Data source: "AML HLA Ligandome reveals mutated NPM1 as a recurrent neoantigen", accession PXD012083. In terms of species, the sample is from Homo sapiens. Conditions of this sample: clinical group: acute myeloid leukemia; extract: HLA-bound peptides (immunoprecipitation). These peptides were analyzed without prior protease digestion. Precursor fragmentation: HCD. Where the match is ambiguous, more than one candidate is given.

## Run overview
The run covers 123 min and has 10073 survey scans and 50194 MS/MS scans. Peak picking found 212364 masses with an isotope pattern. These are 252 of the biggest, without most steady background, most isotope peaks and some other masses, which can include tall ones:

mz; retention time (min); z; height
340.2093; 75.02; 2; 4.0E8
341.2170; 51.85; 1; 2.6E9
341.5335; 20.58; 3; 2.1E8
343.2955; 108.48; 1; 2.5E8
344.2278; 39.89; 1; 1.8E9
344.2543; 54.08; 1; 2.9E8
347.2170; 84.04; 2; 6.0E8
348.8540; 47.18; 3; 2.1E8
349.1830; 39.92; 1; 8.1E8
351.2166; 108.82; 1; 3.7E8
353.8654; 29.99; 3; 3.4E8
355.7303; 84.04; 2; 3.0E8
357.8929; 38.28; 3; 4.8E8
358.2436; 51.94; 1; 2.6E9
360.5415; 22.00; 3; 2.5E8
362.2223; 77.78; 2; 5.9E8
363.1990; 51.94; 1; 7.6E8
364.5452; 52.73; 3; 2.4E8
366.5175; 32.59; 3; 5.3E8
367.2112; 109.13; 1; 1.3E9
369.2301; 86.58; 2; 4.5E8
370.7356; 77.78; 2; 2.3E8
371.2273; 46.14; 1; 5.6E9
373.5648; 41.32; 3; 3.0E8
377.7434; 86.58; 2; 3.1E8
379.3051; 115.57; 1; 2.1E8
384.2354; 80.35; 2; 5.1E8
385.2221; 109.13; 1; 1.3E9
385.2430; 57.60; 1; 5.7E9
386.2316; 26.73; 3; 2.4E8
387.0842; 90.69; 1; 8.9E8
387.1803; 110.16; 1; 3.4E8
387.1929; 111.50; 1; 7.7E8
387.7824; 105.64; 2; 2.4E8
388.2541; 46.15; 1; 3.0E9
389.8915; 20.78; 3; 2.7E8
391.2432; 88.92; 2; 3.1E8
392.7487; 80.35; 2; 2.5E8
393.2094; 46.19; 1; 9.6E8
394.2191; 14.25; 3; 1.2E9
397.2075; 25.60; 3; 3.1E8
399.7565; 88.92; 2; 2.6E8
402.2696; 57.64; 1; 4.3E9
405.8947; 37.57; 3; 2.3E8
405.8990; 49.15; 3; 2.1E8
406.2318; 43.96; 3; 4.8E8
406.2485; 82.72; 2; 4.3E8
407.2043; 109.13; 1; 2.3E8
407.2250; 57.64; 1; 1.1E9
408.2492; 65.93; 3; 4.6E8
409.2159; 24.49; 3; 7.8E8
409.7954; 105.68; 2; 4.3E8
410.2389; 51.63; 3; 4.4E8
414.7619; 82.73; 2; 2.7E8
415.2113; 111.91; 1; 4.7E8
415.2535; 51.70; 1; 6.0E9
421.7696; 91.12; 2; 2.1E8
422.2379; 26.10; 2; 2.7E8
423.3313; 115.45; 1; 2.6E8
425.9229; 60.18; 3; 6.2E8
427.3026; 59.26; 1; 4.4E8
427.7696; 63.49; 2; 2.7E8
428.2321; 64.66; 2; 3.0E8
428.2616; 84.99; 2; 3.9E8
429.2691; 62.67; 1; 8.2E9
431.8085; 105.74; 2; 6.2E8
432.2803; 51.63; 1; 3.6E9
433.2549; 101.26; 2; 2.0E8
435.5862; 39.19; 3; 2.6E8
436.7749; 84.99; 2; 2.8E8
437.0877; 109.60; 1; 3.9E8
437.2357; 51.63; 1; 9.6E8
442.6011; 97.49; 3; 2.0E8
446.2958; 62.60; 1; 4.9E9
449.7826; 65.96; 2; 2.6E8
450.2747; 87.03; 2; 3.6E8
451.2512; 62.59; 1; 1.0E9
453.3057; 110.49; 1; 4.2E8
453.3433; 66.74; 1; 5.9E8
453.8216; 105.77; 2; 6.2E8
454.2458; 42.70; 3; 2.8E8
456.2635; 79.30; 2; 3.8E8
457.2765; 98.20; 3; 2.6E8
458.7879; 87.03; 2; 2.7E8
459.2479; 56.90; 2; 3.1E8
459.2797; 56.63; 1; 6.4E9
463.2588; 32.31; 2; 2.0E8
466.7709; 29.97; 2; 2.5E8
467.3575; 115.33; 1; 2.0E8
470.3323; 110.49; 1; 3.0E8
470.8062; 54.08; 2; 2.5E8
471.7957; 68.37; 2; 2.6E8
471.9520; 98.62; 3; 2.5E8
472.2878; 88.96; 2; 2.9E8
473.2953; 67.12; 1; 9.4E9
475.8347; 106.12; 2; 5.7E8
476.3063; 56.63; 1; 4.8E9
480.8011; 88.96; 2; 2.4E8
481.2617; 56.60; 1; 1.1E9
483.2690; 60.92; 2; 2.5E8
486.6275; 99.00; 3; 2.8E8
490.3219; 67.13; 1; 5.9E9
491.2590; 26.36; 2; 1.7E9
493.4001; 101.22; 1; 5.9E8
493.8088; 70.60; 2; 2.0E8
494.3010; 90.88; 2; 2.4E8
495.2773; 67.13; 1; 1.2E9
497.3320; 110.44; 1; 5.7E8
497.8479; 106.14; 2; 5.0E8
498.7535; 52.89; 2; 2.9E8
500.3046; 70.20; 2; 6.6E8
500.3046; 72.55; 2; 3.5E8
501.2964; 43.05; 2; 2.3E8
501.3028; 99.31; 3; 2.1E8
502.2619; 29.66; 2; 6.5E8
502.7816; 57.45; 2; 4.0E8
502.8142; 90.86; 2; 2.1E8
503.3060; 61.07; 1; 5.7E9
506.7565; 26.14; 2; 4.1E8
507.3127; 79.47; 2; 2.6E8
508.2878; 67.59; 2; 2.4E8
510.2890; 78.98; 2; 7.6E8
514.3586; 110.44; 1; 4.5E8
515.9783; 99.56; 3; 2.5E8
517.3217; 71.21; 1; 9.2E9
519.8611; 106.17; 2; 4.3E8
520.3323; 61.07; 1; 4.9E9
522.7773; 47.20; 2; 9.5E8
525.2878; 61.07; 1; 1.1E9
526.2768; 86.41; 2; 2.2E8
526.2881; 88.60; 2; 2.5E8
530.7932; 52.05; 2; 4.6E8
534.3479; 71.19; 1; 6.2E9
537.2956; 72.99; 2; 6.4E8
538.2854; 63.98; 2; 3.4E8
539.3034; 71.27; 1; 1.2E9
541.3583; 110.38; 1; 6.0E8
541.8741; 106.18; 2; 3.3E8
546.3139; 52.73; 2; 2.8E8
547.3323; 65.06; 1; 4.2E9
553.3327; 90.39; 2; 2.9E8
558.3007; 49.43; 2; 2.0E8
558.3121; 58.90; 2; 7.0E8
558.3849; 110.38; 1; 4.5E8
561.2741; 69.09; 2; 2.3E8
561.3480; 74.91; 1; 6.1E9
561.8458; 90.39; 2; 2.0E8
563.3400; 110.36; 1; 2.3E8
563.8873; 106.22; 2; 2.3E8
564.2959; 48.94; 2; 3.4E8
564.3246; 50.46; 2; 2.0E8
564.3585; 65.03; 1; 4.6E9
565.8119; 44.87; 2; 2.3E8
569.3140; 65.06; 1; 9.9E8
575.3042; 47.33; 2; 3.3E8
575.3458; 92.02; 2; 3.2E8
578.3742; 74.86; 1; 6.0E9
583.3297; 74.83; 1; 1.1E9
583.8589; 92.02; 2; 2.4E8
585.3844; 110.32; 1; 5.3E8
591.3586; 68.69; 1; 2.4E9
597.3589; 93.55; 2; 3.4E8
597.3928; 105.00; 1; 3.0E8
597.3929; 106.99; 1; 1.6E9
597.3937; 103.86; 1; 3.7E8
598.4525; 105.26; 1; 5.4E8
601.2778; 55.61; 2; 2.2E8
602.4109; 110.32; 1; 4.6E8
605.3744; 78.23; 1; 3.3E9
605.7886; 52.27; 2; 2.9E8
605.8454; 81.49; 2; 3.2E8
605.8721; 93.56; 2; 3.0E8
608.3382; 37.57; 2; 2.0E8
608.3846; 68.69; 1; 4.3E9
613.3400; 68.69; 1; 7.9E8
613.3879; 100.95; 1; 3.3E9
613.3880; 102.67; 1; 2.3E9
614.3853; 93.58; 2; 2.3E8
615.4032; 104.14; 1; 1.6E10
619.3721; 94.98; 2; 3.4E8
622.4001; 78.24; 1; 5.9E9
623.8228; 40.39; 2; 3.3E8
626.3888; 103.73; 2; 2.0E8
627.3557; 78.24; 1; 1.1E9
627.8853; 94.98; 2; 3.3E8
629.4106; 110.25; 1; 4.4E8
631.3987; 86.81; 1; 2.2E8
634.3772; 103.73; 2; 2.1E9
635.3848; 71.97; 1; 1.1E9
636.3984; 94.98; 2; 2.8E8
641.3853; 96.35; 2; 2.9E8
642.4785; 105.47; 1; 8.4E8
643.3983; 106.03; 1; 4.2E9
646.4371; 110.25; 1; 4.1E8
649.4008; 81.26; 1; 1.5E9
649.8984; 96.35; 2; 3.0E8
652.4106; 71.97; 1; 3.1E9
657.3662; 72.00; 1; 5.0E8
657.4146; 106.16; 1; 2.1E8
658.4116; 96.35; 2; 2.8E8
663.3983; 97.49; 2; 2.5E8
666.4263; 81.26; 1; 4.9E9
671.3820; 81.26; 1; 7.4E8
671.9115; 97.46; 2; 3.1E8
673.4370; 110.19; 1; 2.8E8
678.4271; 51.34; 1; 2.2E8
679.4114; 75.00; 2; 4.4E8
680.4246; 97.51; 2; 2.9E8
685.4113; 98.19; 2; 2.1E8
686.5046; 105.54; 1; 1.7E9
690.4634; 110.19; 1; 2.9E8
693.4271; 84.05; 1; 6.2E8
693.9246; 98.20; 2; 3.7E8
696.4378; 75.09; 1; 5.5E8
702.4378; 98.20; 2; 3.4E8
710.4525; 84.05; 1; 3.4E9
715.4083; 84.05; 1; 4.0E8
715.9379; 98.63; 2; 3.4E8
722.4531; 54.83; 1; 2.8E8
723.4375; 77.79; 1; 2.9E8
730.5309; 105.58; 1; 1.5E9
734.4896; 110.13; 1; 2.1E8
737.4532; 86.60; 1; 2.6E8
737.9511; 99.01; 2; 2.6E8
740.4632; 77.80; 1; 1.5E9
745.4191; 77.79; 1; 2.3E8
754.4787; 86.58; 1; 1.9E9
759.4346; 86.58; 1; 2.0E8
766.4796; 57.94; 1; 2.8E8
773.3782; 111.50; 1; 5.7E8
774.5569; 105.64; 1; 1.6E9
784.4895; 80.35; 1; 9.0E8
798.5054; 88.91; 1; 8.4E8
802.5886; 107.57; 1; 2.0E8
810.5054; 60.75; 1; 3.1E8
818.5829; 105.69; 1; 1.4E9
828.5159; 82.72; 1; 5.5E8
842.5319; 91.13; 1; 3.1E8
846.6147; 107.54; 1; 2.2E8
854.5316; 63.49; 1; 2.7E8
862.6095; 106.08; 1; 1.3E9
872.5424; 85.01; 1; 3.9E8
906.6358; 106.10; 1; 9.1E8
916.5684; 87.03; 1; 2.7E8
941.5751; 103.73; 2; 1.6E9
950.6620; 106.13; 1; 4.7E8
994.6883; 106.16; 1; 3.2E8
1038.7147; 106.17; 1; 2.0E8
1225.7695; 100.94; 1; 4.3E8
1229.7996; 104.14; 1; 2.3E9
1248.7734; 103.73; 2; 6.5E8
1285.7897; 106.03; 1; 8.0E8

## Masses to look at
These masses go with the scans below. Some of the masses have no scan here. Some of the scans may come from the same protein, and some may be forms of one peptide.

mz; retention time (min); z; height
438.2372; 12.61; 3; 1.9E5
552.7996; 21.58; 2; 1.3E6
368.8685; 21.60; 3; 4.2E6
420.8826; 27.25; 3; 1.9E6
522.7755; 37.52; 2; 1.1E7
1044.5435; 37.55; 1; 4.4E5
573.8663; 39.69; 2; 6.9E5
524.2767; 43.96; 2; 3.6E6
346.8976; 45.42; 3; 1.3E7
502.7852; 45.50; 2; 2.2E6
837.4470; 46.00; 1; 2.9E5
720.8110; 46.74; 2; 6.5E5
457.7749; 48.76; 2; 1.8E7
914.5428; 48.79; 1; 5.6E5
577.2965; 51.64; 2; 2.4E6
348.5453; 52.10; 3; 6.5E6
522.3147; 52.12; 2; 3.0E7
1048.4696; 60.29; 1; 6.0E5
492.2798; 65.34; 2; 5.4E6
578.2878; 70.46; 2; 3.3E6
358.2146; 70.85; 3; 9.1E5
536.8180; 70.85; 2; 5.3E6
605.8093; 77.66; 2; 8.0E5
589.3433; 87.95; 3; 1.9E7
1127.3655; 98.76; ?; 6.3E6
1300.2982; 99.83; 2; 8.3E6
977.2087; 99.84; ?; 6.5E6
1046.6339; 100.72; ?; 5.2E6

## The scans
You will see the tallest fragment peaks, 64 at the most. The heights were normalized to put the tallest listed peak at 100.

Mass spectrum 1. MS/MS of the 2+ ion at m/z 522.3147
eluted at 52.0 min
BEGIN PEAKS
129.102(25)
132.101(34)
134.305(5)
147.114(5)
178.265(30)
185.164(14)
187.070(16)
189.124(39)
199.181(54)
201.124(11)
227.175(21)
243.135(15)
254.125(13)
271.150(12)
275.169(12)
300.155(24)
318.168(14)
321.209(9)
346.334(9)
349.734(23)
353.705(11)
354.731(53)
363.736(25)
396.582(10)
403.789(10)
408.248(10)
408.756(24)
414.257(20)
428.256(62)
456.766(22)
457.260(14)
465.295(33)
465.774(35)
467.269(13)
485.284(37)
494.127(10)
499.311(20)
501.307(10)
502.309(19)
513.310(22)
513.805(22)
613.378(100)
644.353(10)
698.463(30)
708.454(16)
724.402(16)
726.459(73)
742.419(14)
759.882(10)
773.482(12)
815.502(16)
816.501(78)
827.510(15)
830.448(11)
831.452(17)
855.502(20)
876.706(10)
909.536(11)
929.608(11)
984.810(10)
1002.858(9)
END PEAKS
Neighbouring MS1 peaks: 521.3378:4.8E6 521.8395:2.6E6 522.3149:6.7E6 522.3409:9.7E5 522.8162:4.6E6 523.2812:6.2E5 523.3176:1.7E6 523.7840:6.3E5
Best match: NRLTKIEGL - confident
Peak labels: 132.101 (y1) | 189.124 (y2) | 318.168 (y3) | 773.482 (y7) | 465.295 (y8 2+) | 271.150 (b2) | 485.284 (b4) | 613.378 (b5) | 726.459 (b6) | 363.736 (b6 2+) | 855.502 (b7) | 428.256 (b7 2+) | 456.766 (b8 2+) | 300.155 (y3-H2O) | 254.125 (b2-NH3) | 467.269 (b4-H2O) | 708.454 (b6-H2O) | 354.731 (b6-H2O 2+) | 698.463 (a6) | 827.510 (a7) | 513.310 (p-H2O 2+) | 513.805 (p-NH3 2+) | 187.070 (int. EG) | 243.135 (int. IE)

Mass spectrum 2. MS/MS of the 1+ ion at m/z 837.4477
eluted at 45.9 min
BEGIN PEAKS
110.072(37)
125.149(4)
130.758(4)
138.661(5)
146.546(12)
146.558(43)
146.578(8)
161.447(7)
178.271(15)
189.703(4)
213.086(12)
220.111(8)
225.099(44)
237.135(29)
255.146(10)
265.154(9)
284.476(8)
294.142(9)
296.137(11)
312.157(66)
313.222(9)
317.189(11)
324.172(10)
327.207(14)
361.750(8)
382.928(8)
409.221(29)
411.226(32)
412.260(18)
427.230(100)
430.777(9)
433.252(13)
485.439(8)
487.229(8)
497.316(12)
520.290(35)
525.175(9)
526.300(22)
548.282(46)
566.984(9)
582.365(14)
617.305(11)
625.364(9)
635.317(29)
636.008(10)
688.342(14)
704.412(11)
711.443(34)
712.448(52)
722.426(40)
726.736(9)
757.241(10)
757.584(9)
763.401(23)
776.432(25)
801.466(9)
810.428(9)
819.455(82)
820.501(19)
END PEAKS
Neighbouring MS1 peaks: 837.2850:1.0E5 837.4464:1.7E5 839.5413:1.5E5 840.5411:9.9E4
Best match: DPVVHSAL - confident
Peak labels: 427.230 (y4) | 526.300 (y5) | 625.364 (y6) | 722.426 (y7) | 213.086 (b2) | 312.157 (b3) | 411.226 (b4) | 548.282 (b5) | 635.317 (b6) | 409.221 (y4-H2O) | 704.412 (y7-H2O) | 617.305 (b6-H2O) | 688.342 (b7-H2O) | 520.290 (a5) | 296.137 (int. HSA) | 110.072 (imm. H)

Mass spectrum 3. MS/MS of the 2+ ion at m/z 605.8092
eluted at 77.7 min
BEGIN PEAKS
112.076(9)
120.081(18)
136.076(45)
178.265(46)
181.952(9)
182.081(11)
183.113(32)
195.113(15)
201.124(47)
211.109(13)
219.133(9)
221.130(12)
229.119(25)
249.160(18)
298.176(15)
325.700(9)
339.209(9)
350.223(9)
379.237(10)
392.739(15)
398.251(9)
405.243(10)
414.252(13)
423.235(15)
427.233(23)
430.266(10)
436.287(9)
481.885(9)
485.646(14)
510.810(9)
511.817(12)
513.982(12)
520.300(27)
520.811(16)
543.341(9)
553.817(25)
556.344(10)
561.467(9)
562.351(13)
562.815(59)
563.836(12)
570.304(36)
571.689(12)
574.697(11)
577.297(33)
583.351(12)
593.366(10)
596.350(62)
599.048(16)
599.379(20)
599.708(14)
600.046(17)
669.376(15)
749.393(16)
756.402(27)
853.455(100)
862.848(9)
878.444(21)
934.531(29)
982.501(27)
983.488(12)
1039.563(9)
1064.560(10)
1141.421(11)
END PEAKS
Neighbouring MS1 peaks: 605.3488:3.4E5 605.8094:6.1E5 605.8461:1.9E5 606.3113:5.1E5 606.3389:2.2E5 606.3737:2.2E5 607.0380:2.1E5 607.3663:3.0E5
Best match: EVEPSVFFTR - confident
Peak labels: 423.235 (y3) | 570.304 (y4) | 669.376 (y5) | 756.402 (y6) | 853.455 (y7) | 427.233 (y7 2+) | 982.501 (y8) | 229.119 (b2) | 211.109 (b2-H2O) | 201.124 (a2) | 120.081 (imm. F)

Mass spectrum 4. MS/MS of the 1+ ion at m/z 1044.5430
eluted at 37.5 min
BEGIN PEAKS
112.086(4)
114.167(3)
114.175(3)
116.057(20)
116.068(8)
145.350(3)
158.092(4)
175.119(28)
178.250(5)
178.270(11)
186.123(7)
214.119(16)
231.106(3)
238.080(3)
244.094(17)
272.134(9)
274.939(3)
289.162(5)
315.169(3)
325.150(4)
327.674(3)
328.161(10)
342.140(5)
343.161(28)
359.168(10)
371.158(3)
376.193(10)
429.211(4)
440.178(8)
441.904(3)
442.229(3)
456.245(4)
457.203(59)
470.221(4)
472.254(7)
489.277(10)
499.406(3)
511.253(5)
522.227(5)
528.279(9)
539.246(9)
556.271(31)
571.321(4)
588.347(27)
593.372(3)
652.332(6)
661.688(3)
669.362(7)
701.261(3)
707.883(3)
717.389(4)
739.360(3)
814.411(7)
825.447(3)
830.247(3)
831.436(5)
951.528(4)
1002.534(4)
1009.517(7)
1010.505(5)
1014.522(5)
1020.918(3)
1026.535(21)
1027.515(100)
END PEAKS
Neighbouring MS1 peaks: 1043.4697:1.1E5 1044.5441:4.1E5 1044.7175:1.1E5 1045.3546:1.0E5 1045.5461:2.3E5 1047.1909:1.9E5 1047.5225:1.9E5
Best match: NVNEVISNR - confident
Peak labels: 175.119 (y1) | 289.162 (y2) | 376.193 (y3) | 489.277 (y4) | 588.347 (y5) | 717.389 (y6) | 831.436 (y7) | 214.119 (b2) | 328.161 (b3) | 457.203 (b4) | 556.271 (b5) | 669.362 (b6) | 472.254 (y4-NH3) | 571.321 (y5-NH3) | 814.411 (y7-NH3) | 440.178 (b4-NH3) | 539.246 (b5-NH3) | 652.332 (b6-NH3) | 739.360 (b7-NH3) | 186.123 (a2) | 429.211 (a4) | 528.279 (a5) | 1026.535 (p-H2O) | 1027.515 (p-NH3) | 244.094 (int. NE) | 315.169 (int. ISN) | 325.150 (int. VNE-H2O) | 343.161 (int. VNE) | 442.229 (int. VNEV) | 456.245 (int. NEVI) | 112.086 (imm. R-NH3)

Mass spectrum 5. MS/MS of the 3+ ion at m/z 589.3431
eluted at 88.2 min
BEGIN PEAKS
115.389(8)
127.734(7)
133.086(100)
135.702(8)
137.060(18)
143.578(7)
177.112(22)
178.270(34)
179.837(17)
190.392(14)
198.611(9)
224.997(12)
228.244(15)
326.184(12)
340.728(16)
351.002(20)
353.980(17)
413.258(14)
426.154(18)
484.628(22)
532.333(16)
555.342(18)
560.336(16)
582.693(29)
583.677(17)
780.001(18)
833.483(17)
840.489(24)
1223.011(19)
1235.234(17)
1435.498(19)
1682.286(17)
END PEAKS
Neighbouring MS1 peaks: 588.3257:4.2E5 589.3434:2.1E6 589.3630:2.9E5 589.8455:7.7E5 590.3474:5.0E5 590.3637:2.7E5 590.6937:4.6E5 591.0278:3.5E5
Best match: not identified

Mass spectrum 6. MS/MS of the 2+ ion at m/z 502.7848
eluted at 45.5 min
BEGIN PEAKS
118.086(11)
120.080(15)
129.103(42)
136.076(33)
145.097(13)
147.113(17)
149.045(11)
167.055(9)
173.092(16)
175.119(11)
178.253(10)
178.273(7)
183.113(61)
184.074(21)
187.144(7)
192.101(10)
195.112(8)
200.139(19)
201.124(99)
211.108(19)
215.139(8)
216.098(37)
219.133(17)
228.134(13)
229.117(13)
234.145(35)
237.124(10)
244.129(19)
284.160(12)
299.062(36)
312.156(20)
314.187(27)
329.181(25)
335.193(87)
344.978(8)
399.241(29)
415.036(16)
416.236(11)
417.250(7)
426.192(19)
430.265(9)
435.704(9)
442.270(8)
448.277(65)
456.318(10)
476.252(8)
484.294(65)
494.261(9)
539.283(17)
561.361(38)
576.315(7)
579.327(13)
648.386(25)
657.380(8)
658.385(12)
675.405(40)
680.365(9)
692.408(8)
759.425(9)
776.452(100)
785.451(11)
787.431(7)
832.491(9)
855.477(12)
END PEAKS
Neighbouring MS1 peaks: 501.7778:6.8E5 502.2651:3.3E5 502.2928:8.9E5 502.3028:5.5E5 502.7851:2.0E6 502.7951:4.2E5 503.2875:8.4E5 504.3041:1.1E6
Best match: EVTNIITSK - confident
Peak labels: 147.113 (y1) | 234.145 (y2) | 335.193 (y3) | 448.277 (y4) | 561.361 (y5) | 675.405 (y6) | 776.452 (y7) | 229.117 (b2) | 129.103 (y1-H2O) | 430.265 (y4-H2O) | 759.425 (y7-NH3) | 211.108 (b2-H2O) | 312.156 (b3-H2O) | 539.283 (b5-H2O) | 201.124 (a2) | 187.144 (int. IT-CO) | 200.139 (int. NI-CO) | 215.139 (int. IT) | 216.098 (int. TN) | 228.134 (int. NI) | 329.181 (int. TNI)

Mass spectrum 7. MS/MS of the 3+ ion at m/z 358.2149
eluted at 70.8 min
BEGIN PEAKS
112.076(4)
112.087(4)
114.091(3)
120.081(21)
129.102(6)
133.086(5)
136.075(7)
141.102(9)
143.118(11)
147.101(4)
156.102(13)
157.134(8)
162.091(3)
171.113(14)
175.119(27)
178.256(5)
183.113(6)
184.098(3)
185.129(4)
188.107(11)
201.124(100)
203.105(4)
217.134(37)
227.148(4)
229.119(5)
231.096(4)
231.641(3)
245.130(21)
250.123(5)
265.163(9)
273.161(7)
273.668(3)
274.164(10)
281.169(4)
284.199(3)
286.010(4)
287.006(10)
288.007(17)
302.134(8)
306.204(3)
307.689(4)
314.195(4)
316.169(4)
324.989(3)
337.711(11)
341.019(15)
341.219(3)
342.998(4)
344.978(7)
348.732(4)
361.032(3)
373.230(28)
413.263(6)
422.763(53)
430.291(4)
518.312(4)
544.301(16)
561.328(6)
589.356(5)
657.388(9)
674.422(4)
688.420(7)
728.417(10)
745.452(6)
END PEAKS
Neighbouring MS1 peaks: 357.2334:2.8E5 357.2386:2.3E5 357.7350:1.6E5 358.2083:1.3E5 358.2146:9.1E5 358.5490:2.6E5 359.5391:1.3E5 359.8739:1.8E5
Best match: DIVALMVRR - confident
Peak labels: 175.119 (y1) | 430.291 (y3) | 561.328 (y4) | 281.169 (y4 2+) | 674.422 (y5) | 337.711 (y5 2+) | 745.452 (y6) | 373.230 (y6 2+) | 422.763 (y7 2+) | 229.119 (b2) | 314.195 (y2-NH3) | 413.263 (y3-NH3) | 544.301 (y4-NH3) | 657.388 (y5-NH3) | 201.124 (a2) | 143.118 (int. VA-CO) | 157.134 (int. AL-CO) | 171.113 (int. VA) | 185.129 (int. AL) | 284.199 (int. IVA) | 316.169 (int. ALM) | 112.087 (imm. R-NH3)

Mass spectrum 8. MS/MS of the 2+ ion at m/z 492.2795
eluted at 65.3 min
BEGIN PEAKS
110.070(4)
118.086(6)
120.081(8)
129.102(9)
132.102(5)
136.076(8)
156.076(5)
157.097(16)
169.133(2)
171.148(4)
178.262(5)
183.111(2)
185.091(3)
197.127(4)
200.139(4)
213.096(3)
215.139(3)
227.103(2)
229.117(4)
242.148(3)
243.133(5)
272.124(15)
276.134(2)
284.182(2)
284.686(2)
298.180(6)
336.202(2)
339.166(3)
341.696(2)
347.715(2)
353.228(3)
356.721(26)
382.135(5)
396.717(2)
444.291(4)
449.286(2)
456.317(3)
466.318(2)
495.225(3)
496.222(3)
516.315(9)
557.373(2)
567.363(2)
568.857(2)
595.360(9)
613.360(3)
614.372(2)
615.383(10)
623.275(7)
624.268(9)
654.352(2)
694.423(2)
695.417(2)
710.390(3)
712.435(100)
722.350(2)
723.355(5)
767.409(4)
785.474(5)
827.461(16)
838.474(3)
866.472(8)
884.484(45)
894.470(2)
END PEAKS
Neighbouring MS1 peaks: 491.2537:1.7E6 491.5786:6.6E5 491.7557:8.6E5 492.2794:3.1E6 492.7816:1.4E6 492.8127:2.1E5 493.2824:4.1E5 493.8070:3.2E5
Best match: VGDPVRLEV - confident
Peak labels: 118.086 (y1) | 516.315 (y4) | 615.383 (y5) | 712.435 (y6) | 356.721 (y6 2+) | 827.461 (y7) | 884.484 (y8) | 157.097 (b2) | 272.124 (b3) | 866.472 (b8) | 229.117 (y2-H2O) | 694.423 (y6-H2O) | 347.715 (y6-H2O 2+) | 129.102 (a2) | 838.474 (a8) | 169.133 (int. PV-CO) | 197.127 (int. PV) | 215.139 (int. LE-CO) | 243.133 (int. LE) | 353.228 (int. PVR) | 595.360 (int. PVRLE)

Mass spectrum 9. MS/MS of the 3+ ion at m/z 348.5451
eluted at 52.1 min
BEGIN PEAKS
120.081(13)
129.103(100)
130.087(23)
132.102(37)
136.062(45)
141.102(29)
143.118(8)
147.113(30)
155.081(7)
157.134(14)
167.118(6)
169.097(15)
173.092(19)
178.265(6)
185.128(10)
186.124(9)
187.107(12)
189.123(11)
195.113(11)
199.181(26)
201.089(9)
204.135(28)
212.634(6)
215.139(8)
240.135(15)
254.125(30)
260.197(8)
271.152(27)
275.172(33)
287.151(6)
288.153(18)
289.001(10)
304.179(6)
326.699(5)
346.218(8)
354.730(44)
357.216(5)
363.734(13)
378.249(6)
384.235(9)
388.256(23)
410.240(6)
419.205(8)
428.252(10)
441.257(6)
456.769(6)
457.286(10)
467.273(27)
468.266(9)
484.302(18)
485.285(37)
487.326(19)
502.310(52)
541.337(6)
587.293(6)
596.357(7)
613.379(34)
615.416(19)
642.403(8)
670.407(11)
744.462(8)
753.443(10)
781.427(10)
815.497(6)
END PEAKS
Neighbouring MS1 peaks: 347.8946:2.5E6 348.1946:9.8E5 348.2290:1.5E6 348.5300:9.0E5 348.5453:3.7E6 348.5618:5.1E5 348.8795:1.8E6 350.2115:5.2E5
Same neutral mass as scan 1, in a different charge state and at about the same time. Recurring here: scan 1's b2, b4, b5, b6 2+, b7 2+, b8 2+, y1 and y2.
Best match: NRLTKIEGL - confident
Peak labels: 132.102 (y1) | 189.123 (y2) | 271.152 (b2) | 384.235 (b3) | 485.285 (b4) | 613.379 (b5) | 363.734 (b6 2+) | 428.252 (b7 2+) | 456.769 (b8 2+) | 541.337 (y5-H2O) | 254.125 (b2-NH3) | 467.273 (b4-H2O) | 596.357 (b5-NH3) | 354.730 (b6-H2O 2+) | 457.286 (a4)

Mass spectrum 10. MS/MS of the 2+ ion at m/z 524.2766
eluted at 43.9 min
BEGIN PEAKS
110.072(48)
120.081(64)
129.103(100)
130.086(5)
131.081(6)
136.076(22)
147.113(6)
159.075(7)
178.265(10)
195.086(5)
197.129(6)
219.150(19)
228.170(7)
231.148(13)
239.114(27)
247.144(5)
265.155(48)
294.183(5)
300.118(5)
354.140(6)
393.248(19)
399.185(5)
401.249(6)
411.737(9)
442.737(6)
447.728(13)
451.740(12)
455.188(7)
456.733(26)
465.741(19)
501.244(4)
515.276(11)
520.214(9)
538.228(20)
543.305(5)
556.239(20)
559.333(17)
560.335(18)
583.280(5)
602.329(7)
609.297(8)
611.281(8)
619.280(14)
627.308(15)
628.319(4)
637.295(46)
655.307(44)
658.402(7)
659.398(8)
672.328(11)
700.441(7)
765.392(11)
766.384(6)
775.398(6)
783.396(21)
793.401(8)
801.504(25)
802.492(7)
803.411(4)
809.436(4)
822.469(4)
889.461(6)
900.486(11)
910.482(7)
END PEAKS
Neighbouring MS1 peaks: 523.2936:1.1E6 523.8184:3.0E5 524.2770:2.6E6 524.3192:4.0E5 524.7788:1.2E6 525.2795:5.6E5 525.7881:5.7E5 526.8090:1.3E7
Best match: HTDTTVKFV - confident
Peak labels: 265.155 (y2) | 393.248 (y3) | 809.436 (y7) | 910.482 (y8) | 239.114 (b2) | 354.140 (b3) | 455.188 (b4) | 556.239 (b5) | 655.307 (b6) | 783.396 (b7) | 465.741 (b8 2+) | 247.144 (y2-H2O) | 538.228 (b5-H2O) | 637.295 (b6-H2O) | 765.392 (b7-H2O) | 766.384 (b7-NH3) | 456.733 (b8-H2O 2+) | 627.308 (a6) | 515.276 (p-H2O 2+) | 228.170 (int. VK) | 110.072 (imm. H) | 120.081 (imm. F)

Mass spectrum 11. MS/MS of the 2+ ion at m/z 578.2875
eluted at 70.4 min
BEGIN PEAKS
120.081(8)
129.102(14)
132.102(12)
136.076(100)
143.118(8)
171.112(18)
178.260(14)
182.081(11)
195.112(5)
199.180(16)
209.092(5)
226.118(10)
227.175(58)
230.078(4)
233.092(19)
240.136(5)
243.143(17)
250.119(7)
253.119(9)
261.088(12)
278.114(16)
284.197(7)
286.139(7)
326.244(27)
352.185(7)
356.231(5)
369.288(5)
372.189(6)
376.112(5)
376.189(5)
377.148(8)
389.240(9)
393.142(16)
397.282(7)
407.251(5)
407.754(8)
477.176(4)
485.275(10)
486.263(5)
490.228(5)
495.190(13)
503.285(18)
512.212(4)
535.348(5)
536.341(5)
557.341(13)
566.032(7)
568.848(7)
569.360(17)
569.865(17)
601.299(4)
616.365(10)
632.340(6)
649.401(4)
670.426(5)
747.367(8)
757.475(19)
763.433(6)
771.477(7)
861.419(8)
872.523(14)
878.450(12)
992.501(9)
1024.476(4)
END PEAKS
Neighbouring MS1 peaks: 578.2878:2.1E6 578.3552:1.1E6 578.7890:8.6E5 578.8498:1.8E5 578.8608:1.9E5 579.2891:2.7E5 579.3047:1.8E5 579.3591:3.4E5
Best match: YNDFINKEL - confident
Peak labels: 132.102 (y1) | 389.240 (y3) | 503.285 (y4) | 616.365 (y5) | 763.433 (y6) | 878.450 (y7) | 992.501 (y8) | 278.114 (b2) | 393.142 (b3) | 1024.476 (b8) | 485.275 (y4-H2O) | 486.263 (y4-NH3) | 243.143 (y4-H2O 2+) | 261.088 (b2-NH3) | 376.112 (b3-NH3) | 250.119 (a2) | 356.231 (int. INK) | 372.189 (int. NKE) | 376.189 (int. DFI) | 377.148 (int. NDF) | 490.228 (int. NDFI) | 120.081 (imm. F) | 136.076 (imm. Y)

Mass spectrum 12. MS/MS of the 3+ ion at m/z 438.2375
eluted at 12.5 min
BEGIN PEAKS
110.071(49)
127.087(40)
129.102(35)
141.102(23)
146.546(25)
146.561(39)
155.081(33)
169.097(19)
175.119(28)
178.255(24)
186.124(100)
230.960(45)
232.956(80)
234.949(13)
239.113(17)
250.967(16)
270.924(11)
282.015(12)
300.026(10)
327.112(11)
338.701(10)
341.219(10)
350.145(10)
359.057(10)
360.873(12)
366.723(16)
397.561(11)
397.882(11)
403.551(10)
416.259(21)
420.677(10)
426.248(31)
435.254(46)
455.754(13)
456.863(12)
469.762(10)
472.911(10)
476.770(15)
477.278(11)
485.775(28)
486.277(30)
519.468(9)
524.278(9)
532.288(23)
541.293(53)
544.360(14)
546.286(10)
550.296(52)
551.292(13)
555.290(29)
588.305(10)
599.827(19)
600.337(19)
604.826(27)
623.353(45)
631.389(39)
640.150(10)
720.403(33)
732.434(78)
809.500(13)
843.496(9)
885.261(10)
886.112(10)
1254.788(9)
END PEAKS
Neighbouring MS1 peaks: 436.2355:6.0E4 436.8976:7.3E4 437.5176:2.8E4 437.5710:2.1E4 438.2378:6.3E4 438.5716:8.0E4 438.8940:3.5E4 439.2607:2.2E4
Best match: NVETHTSKQLR - confident
Peak labels: 175.119 (y1) | 416.259 (y3) | 544.360 (y4) | 631.389 (y5) | 732.434 (y6) | 366.723 (y6 2+) | 435.254 (y7 2+) | 485.775 (y8 2+) | 550.296 (y9 2+) | 599.827 (y10 2+) | 426.248 (y7-H2O 2+) | 476.770 (y8-H2O 2+) | 541.293 (y9-H2O 2+) | 186.124 (a2) | 110.071 (imm. H) | 486.277 (y8 2+ isotope)

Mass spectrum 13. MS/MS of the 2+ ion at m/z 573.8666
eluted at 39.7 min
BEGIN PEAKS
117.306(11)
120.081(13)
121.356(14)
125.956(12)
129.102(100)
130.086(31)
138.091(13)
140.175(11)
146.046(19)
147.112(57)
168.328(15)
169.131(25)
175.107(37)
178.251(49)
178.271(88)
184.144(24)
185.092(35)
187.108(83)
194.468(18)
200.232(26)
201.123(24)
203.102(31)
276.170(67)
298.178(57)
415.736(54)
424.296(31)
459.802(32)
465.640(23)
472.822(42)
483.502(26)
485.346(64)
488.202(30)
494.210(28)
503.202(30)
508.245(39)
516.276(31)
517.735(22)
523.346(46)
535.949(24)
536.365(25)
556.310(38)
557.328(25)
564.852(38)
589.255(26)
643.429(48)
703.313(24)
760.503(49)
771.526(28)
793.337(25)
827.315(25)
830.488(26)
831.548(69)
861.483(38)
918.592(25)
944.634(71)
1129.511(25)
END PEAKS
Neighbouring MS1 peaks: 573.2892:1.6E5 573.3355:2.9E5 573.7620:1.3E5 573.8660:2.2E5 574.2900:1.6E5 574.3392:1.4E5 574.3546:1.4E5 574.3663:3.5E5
Best match: TTLAFKPIKK - confident
Peak labels: 147.112 (y1) | 485.346 (y4) | 760.503 (y6) | 831.548 (y7) | 944.634 (y8) | 472.822 (y8 2+) | 523.346 (y9 2+) | 203.102 (b2) | 129.102 (y1-H2O) | 130.086 (y1-NH3) | 185.092 (b2-H2O) | 298.178 (b3-H2O) | 516.276 (b5-H2O) | 175.107 (a2) | 564.852 (p-H2O 2+) | 120.081 (imm. F)

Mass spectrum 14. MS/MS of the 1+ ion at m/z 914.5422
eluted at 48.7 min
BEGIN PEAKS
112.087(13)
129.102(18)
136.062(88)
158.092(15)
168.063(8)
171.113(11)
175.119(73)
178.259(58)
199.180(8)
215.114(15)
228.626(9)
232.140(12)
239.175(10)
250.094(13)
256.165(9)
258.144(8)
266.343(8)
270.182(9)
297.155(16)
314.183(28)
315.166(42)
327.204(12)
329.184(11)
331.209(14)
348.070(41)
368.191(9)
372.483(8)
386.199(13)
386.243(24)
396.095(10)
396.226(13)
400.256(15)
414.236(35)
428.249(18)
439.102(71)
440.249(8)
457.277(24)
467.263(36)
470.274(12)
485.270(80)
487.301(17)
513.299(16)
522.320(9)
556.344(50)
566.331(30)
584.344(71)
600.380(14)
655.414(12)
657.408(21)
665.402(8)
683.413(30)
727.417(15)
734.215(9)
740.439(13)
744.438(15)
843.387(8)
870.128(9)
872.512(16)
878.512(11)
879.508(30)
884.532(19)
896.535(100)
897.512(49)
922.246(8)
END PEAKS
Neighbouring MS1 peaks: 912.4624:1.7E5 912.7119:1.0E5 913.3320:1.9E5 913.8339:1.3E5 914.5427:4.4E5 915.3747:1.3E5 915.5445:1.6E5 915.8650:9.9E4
Best match: AVSGLGVVGR - confident
Peak labels: 175.119 (y1) | 232.140 (y2) | 331.209 (y3) | 487.301 (y5) | 600.380 (y6) | 657.408 (y7) | 744.438 (y8) | 171.113 (b2) | 258.144 (b3) | 315.166 (b4) | 428.249 (b5) | 485.270 (b6) | 584.344 (b7) | 683.413 (b8) | 740.439 (b9) | 470.274 (y5-NH3) | 727.417 (y8-NH3) | 467.263 (b6-H2O) | 566.331 (b7-H2O) | 665.402 (b8-H2O) | 400.256 (a5) | 457.277 (a6) | 556.344 (a7) | 655.414 (a8) | 896.535 (p-H2O) | 897.512 (p-NH3) | 256.165 (int. GVV) | 270.182 (int. LGV) | 327.204 (int. GLGV) | 112.087 (imm. R-NH3)

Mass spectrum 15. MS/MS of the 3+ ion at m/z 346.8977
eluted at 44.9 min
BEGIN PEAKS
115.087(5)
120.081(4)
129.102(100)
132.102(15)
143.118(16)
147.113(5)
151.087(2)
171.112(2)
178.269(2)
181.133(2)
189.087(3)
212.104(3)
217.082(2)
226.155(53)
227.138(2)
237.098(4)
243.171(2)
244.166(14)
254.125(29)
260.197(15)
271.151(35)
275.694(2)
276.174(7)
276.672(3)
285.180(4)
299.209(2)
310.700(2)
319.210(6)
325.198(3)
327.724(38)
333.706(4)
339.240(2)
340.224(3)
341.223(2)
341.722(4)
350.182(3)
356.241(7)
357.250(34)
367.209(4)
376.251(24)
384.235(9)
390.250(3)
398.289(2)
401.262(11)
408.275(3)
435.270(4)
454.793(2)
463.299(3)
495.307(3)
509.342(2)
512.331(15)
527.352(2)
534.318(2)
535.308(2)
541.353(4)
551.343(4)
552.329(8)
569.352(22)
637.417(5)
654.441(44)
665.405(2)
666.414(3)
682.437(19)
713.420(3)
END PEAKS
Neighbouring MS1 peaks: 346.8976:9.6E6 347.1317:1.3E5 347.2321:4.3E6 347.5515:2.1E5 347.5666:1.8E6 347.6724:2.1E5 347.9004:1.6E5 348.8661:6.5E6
Best match: NRIKGIPKL - confident
Peak labels: 132.102 (y1) | 260.197 (y2) | 357.250 (y3) | 527.352 (y5) | 271.151 (b2) | 384.235 (b3) | 512.331 (b4) | 569.352 (b5) | 285.180 (b5 2+) | 682.437 (b6) | 341.722 (b6 2+) | 390.250 (b7 2+) | 243.171 (y2-NH3) | 339.240 (y3-H2O) | 340.224 (y3-NH3) | 254.125 (b2-NH3) | 367.209 (b3-NH3) | 495.307 (b4-NH3) | 551.343 (b5-H2O) | 552.329 (b5-NH3) | 276.174 (b5-H2O 2+) | 665.405 (b6-NH3) | 356.241 (a3) | 654.441 (a6) | 341.223 (p-NH3 3+) | 143.118 (int. GI-CO) | 171.112 (int. GI) | 226.155 (int. PK) | 299.209 (int. IKG) | 398.289 (int. RIK)

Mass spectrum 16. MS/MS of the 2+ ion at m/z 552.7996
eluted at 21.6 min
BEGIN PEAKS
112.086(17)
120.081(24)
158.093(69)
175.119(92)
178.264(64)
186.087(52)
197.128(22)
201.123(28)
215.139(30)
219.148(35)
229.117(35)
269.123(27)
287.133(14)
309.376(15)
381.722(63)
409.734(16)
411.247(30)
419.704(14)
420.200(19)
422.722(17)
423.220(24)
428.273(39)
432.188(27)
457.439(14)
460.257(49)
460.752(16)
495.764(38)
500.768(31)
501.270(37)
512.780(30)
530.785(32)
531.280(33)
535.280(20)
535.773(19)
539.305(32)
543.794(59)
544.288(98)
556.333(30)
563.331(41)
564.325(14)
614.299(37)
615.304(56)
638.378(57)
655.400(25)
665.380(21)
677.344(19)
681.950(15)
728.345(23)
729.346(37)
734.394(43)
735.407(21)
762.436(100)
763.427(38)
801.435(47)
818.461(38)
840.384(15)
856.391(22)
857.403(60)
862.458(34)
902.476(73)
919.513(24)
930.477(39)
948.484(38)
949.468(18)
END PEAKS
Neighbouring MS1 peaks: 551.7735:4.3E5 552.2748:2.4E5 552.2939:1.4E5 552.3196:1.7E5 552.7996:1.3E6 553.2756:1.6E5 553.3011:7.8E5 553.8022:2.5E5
Best match: NATYVQPRR - confident
Peak labels: 175.119 (y1) | 428.273 (y3) | 556.333 (y4) | 655.400 (y5) | 818.461 (y6) | 409.734 (y6 2+) | 919.513 (y7) | 460.257 (y7 2+) | 186.087 (b2) | 287.133 (b3) | 930.477 (b8) | 411.247 (y3-NH3) | 539.305 (y4-NH3) | 638.378 (y5-NH3) | 801.435 (y6-NH3) | 902.476 (y7-NH3) | 269.123 (b3-H2O) | 432.188 (b4-H2O) | 158.093 (a2) | 543.794 (p-H2O 2+) | 544.288 (p-NH3 2+) | 112.086 (imm. R-NH3)

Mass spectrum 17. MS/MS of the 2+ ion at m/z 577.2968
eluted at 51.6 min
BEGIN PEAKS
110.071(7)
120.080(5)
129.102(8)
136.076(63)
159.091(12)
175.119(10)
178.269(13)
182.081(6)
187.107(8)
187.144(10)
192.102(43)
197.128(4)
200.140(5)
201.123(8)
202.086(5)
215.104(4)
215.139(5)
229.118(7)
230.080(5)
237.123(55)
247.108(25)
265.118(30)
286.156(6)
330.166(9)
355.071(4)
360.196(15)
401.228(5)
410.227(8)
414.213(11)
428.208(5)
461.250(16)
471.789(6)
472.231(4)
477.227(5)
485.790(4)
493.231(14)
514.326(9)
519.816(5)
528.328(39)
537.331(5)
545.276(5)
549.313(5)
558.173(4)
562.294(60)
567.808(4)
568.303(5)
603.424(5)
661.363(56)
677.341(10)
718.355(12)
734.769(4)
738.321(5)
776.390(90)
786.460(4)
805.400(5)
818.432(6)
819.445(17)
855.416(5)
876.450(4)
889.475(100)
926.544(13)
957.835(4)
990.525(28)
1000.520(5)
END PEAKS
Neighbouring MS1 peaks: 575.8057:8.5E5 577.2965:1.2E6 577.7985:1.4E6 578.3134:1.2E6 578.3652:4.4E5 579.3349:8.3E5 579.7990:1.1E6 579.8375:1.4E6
Best match: YTLDVTTGQR - confident
Peak labels: 175.119 (y1) | 360.196 (y3) | 461.250 (y4) | 562.294 (y5) | 661.363 (y6) | 776.390 (y7) | 889.475 (y8) | 990.525 (y9) | 265.118 (b2) | 493.231 (b4) | 286.156 (y2-NH3) | 545.276 (y5-NH3) | 247.108 (b2-H2O) | 237.123 (a2) | 187.107 (int. DV-CO) | 187.144 (int. TL-CO) | 197.128 (int. TL-H2O) | 201.123 (int. VT) | 215.104 (int. DV) | 215.139 (int. TL) | 229.118 (int. LD) | 330.166 (int. TLD) | 136.076 (imm. Y)

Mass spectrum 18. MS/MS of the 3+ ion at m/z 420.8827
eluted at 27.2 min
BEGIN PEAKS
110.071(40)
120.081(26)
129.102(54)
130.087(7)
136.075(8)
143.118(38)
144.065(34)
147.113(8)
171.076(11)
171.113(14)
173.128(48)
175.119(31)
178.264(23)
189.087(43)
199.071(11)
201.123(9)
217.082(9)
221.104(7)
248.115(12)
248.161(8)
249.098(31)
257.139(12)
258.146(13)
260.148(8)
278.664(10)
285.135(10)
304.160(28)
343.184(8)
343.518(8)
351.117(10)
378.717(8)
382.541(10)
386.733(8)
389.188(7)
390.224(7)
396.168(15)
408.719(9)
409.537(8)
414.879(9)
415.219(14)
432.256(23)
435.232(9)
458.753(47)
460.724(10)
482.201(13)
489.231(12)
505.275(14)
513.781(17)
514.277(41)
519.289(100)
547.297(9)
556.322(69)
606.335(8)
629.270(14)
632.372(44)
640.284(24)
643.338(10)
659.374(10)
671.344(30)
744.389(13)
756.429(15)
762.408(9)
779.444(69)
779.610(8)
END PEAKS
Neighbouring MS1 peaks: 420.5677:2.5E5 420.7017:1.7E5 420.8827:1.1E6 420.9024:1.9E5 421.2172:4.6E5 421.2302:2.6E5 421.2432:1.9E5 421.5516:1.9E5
Best match: DTQHFISKER - confident
Peak labels: 175.119 (y1) | 304.160 (y2) | 432.256 (y3) | 519.289 (y4) | 260.148 (y4 2+) | 632.372 (y5) | 779.444 (y6) | 390.224 (y6 2+) | 458.753 (y7 2+) | 382.541 (y9 3+) | 217.082 (b2) | 482.201 (b4) | 629.270 (b5) | 762.408 (y6-NH3) | 513.781 (y8-H2O 2+) | 199.071 (b2-H2O) | 189.087 (a2) | 414.879 (p-H2O 3+) | 173.128 (int. IS-CO) | 201.123 (int. IS) | 257.139 (int. HF-CO) | 258.146 (int. KE) | 285.135 (int. HF) | 110.071 (imm. H) | 120.081 (imm. F)

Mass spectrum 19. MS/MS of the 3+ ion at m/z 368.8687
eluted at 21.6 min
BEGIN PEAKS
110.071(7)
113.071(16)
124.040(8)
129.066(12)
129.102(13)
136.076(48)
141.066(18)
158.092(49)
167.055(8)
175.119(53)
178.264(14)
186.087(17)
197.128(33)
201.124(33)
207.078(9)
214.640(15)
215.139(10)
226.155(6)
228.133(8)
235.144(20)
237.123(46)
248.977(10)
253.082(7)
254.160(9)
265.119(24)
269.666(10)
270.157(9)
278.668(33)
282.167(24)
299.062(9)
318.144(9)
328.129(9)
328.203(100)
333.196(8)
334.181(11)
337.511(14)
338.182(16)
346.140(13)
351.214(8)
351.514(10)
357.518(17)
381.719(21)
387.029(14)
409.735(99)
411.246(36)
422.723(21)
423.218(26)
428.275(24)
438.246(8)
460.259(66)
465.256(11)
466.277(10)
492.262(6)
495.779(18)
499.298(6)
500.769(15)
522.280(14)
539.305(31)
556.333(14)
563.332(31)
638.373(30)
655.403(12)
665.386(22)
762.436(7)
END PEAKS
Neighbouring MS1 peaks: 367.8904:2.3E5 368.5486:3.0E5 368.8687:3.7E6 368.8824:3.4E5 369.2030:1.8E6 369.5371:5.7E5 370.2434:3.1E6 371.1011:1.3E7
Same neutral mass as scan 16, in a different charge state and at about the same time. The peaks in common include that scan's b2, y1, y3, y4, y5, y6 2+ and y7 2+.
Best match: NATYVQPRR - confident
Peak labels: 175.119 (y1) | 428.275 (y3) | 214.640 (y3 2+) | 556.333 (y4) | 278.668 (y4 2+) | 655.403 (y5) | 328.203 (y5 2+) | 409.735 (y6 2+) | 460.259 (y7 2+) | 495.779 (y8 2+) | 186.087 (b2) | 411.246 (y3-NH3) | 539.305 (y4-NH3) | 270.157 (y4-NH3 2+) | 638.373 (y5-NH3) | 158.092 (a2) | 228.133 (int. VQ) | 237.123 (int. TY-CO) | 254.160 (int. PR) | 265.119 (int. TY) | 136.076 (imm. Y)

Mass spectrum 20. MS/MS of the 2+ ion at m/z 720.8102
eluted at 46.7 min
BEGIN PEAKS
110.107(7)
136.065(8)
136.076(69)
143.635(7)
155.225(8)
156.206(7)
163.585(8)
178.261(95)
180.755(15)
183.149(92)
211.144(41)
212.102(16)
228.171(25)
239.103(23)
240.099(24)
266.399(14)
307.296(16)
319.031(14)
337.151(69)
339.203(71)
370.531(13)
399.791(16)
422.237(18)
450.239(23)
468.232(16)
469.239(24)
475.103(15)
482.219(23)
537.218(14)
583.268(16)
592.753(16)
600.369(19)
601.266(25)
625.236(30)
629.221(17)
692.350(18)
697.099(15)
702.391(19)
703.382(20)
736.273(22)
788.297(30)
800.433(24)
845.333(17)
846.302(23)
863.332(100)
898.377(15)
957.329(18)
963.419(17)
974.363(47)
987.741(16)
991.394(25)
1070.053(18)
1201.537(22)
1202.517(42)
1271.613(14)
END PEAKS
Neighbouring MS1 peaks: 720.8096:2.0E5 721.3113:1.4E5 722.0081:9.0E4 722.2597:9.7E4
Best match: (pyro)-QQPLQGGDHSGNYG - probable
Peak labels: 239.103 (y2) | 863.332 (y9) | 991.394 (y10) | 1201.537 (y12) | 601.266 (y12 2+) | 240.099 (b2) | 337.151 (b3) | 450.239 (b4) | 692.350 (b7) | 1202.517 (b12) | 788.297 (y8-H2O) | 845.333 (y9-H2O) | 846.302 (y9-NH3) | 974.363 (y10-NH3) | 592.753 (b12-H2O 2+) | 212.102 (a2) | 183.149 (int. PL-CO) | 211.144 (int. PL) | 339.203 (int. QPL) | 136.076 (imm. Y)

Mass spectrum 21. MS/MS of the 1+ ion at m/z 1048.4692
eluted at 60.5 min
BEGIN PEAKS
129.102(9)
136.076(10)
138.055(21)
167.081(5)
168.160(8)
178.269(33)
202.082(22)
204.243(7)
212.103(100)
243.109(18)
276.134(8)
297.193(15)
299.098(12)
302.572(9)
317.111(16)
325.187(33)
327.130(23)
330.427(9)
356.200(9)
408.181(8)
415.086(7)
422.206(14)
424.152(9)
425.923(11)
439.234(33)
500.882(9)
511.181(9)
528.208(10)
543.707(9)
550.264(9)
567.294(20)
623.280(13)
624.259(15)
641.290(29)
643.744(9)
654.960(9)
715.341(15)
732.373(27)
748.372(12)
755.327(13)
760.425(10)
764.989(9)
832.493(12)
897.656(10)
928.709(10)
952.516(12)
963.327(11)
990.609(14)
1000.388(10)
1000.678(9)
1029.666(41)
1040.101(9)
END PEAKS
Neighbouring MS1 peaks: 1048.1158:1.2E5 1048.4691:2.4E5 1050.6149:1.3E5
Best match: NSDPNINQF - confident
Peak labels: 408.181 (y3) | 732.373 (y6) | 202.082 (b2) | 317.111 (b3) | 528.208 (b5) | 641.290 (b6) | 755.327 (b7) | 276.134 (y2-H2O) | 715.341 (y6-NH3) | 511.181 (b5-NH3) | 623.280 (b6-H2O) | 624.259 (b6-NH3) | 325.187 (int. PNI) | 327.130 (int. DPN) | 439.234 (int. PNIN)

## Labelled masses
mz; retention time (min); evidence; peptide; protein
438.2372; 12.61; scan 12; NVETHTSKQLR; HEATR1
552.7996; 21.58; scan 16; NATYVQPRR; CPSF2
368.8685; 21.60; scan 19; NATYVQPRR; CPSF2
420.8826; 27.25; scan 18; DTQHFISKER; HEATR1
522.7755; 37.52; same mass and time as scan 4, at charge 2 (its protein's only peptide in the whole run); NVNEVISNR; FH (rests on one peptide)
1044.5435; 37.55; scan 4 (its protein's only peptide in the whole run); NVNEVISNR; FH (rests on one peptide)
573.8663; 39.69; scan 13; TTLAFKPIKK; TOP2A
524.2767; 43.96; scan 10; HTDTTVKFV; TOP2A (or a close relative)
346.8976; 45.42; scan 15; NRIKGIPKL; TOP2A
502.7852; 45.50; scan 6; EVTNIITSK; ACSL3
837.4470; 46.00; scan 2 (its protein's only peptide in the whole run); DPVVHSAL; PANK4 (rests on one peptide)
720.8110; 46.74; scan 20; (pyro)-QQPLQGGDHSGNYG; SYNCRIP
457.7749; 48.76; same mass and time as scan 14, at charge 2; AVSGLGVVGR; TOP2A
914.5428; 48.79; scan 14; AVSGLGVVGR; TOP2A
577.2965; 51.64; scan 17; YTLDVTTGQR; SYNCRIP (or a close relative)
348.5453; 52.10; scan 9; NRLTKIEGL; PPP1R7
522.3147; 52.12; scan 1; NRLTKIEGL; PPP1R7
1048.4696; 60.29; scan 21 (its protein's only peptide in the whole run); NSDPNINQF; MT-ND5 (rests on one peptide)
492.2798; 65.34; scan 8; VGDPVRLEV; TRAPPC9
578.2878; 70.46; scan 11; YNDFINKEL; TOP2A (or a close relative)
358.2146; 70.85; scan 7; DIVALMVRR; TOP2A
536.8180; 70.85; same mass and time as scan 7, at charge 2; DIVALMVRR; TOP2A
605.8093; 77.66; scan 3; EVEPSVFFTR; TRAPPC9
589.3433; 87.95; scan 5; unknown; -
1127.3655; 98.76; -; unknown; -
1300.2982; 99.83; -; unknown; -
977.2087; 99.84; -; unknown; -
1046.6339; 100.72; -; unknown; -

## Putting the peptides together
- Scans 3 and 8: 2 peptides of Trafficking protein particle complex subunit 9 (TRAPPC9, Q96Q05). These scans cover residues 883-892 and 1037-1045 of its 1148 residues.
- Scans 7, 10, 11, 13, 14 and 15: 6 peptides of DNA topoisomerase 2-alpha (TOP2A, P11388). These scans cover residues 234-242, 433-441, 469-478, 695-703, 961-969 and 1278-1287 of its 1531 residues. 2 of the peptides could also come from a close relative.
- Scans 12 and 18: 2 peptides of HEAT repeat-containing protein 1 (HEATR1, Q9H583). These scans cover residues 1501-1511 and 2006-2015 of its 2144 residues.
- Scans 17 and 20: 2 peptides of Heterogeneous nuclear ribonucleoprotein Q (SYNCRIP, O60506). These scans cover residues 133-142 and 592-605 of its 623 residues. 1 of the peptides could also come from a close relative.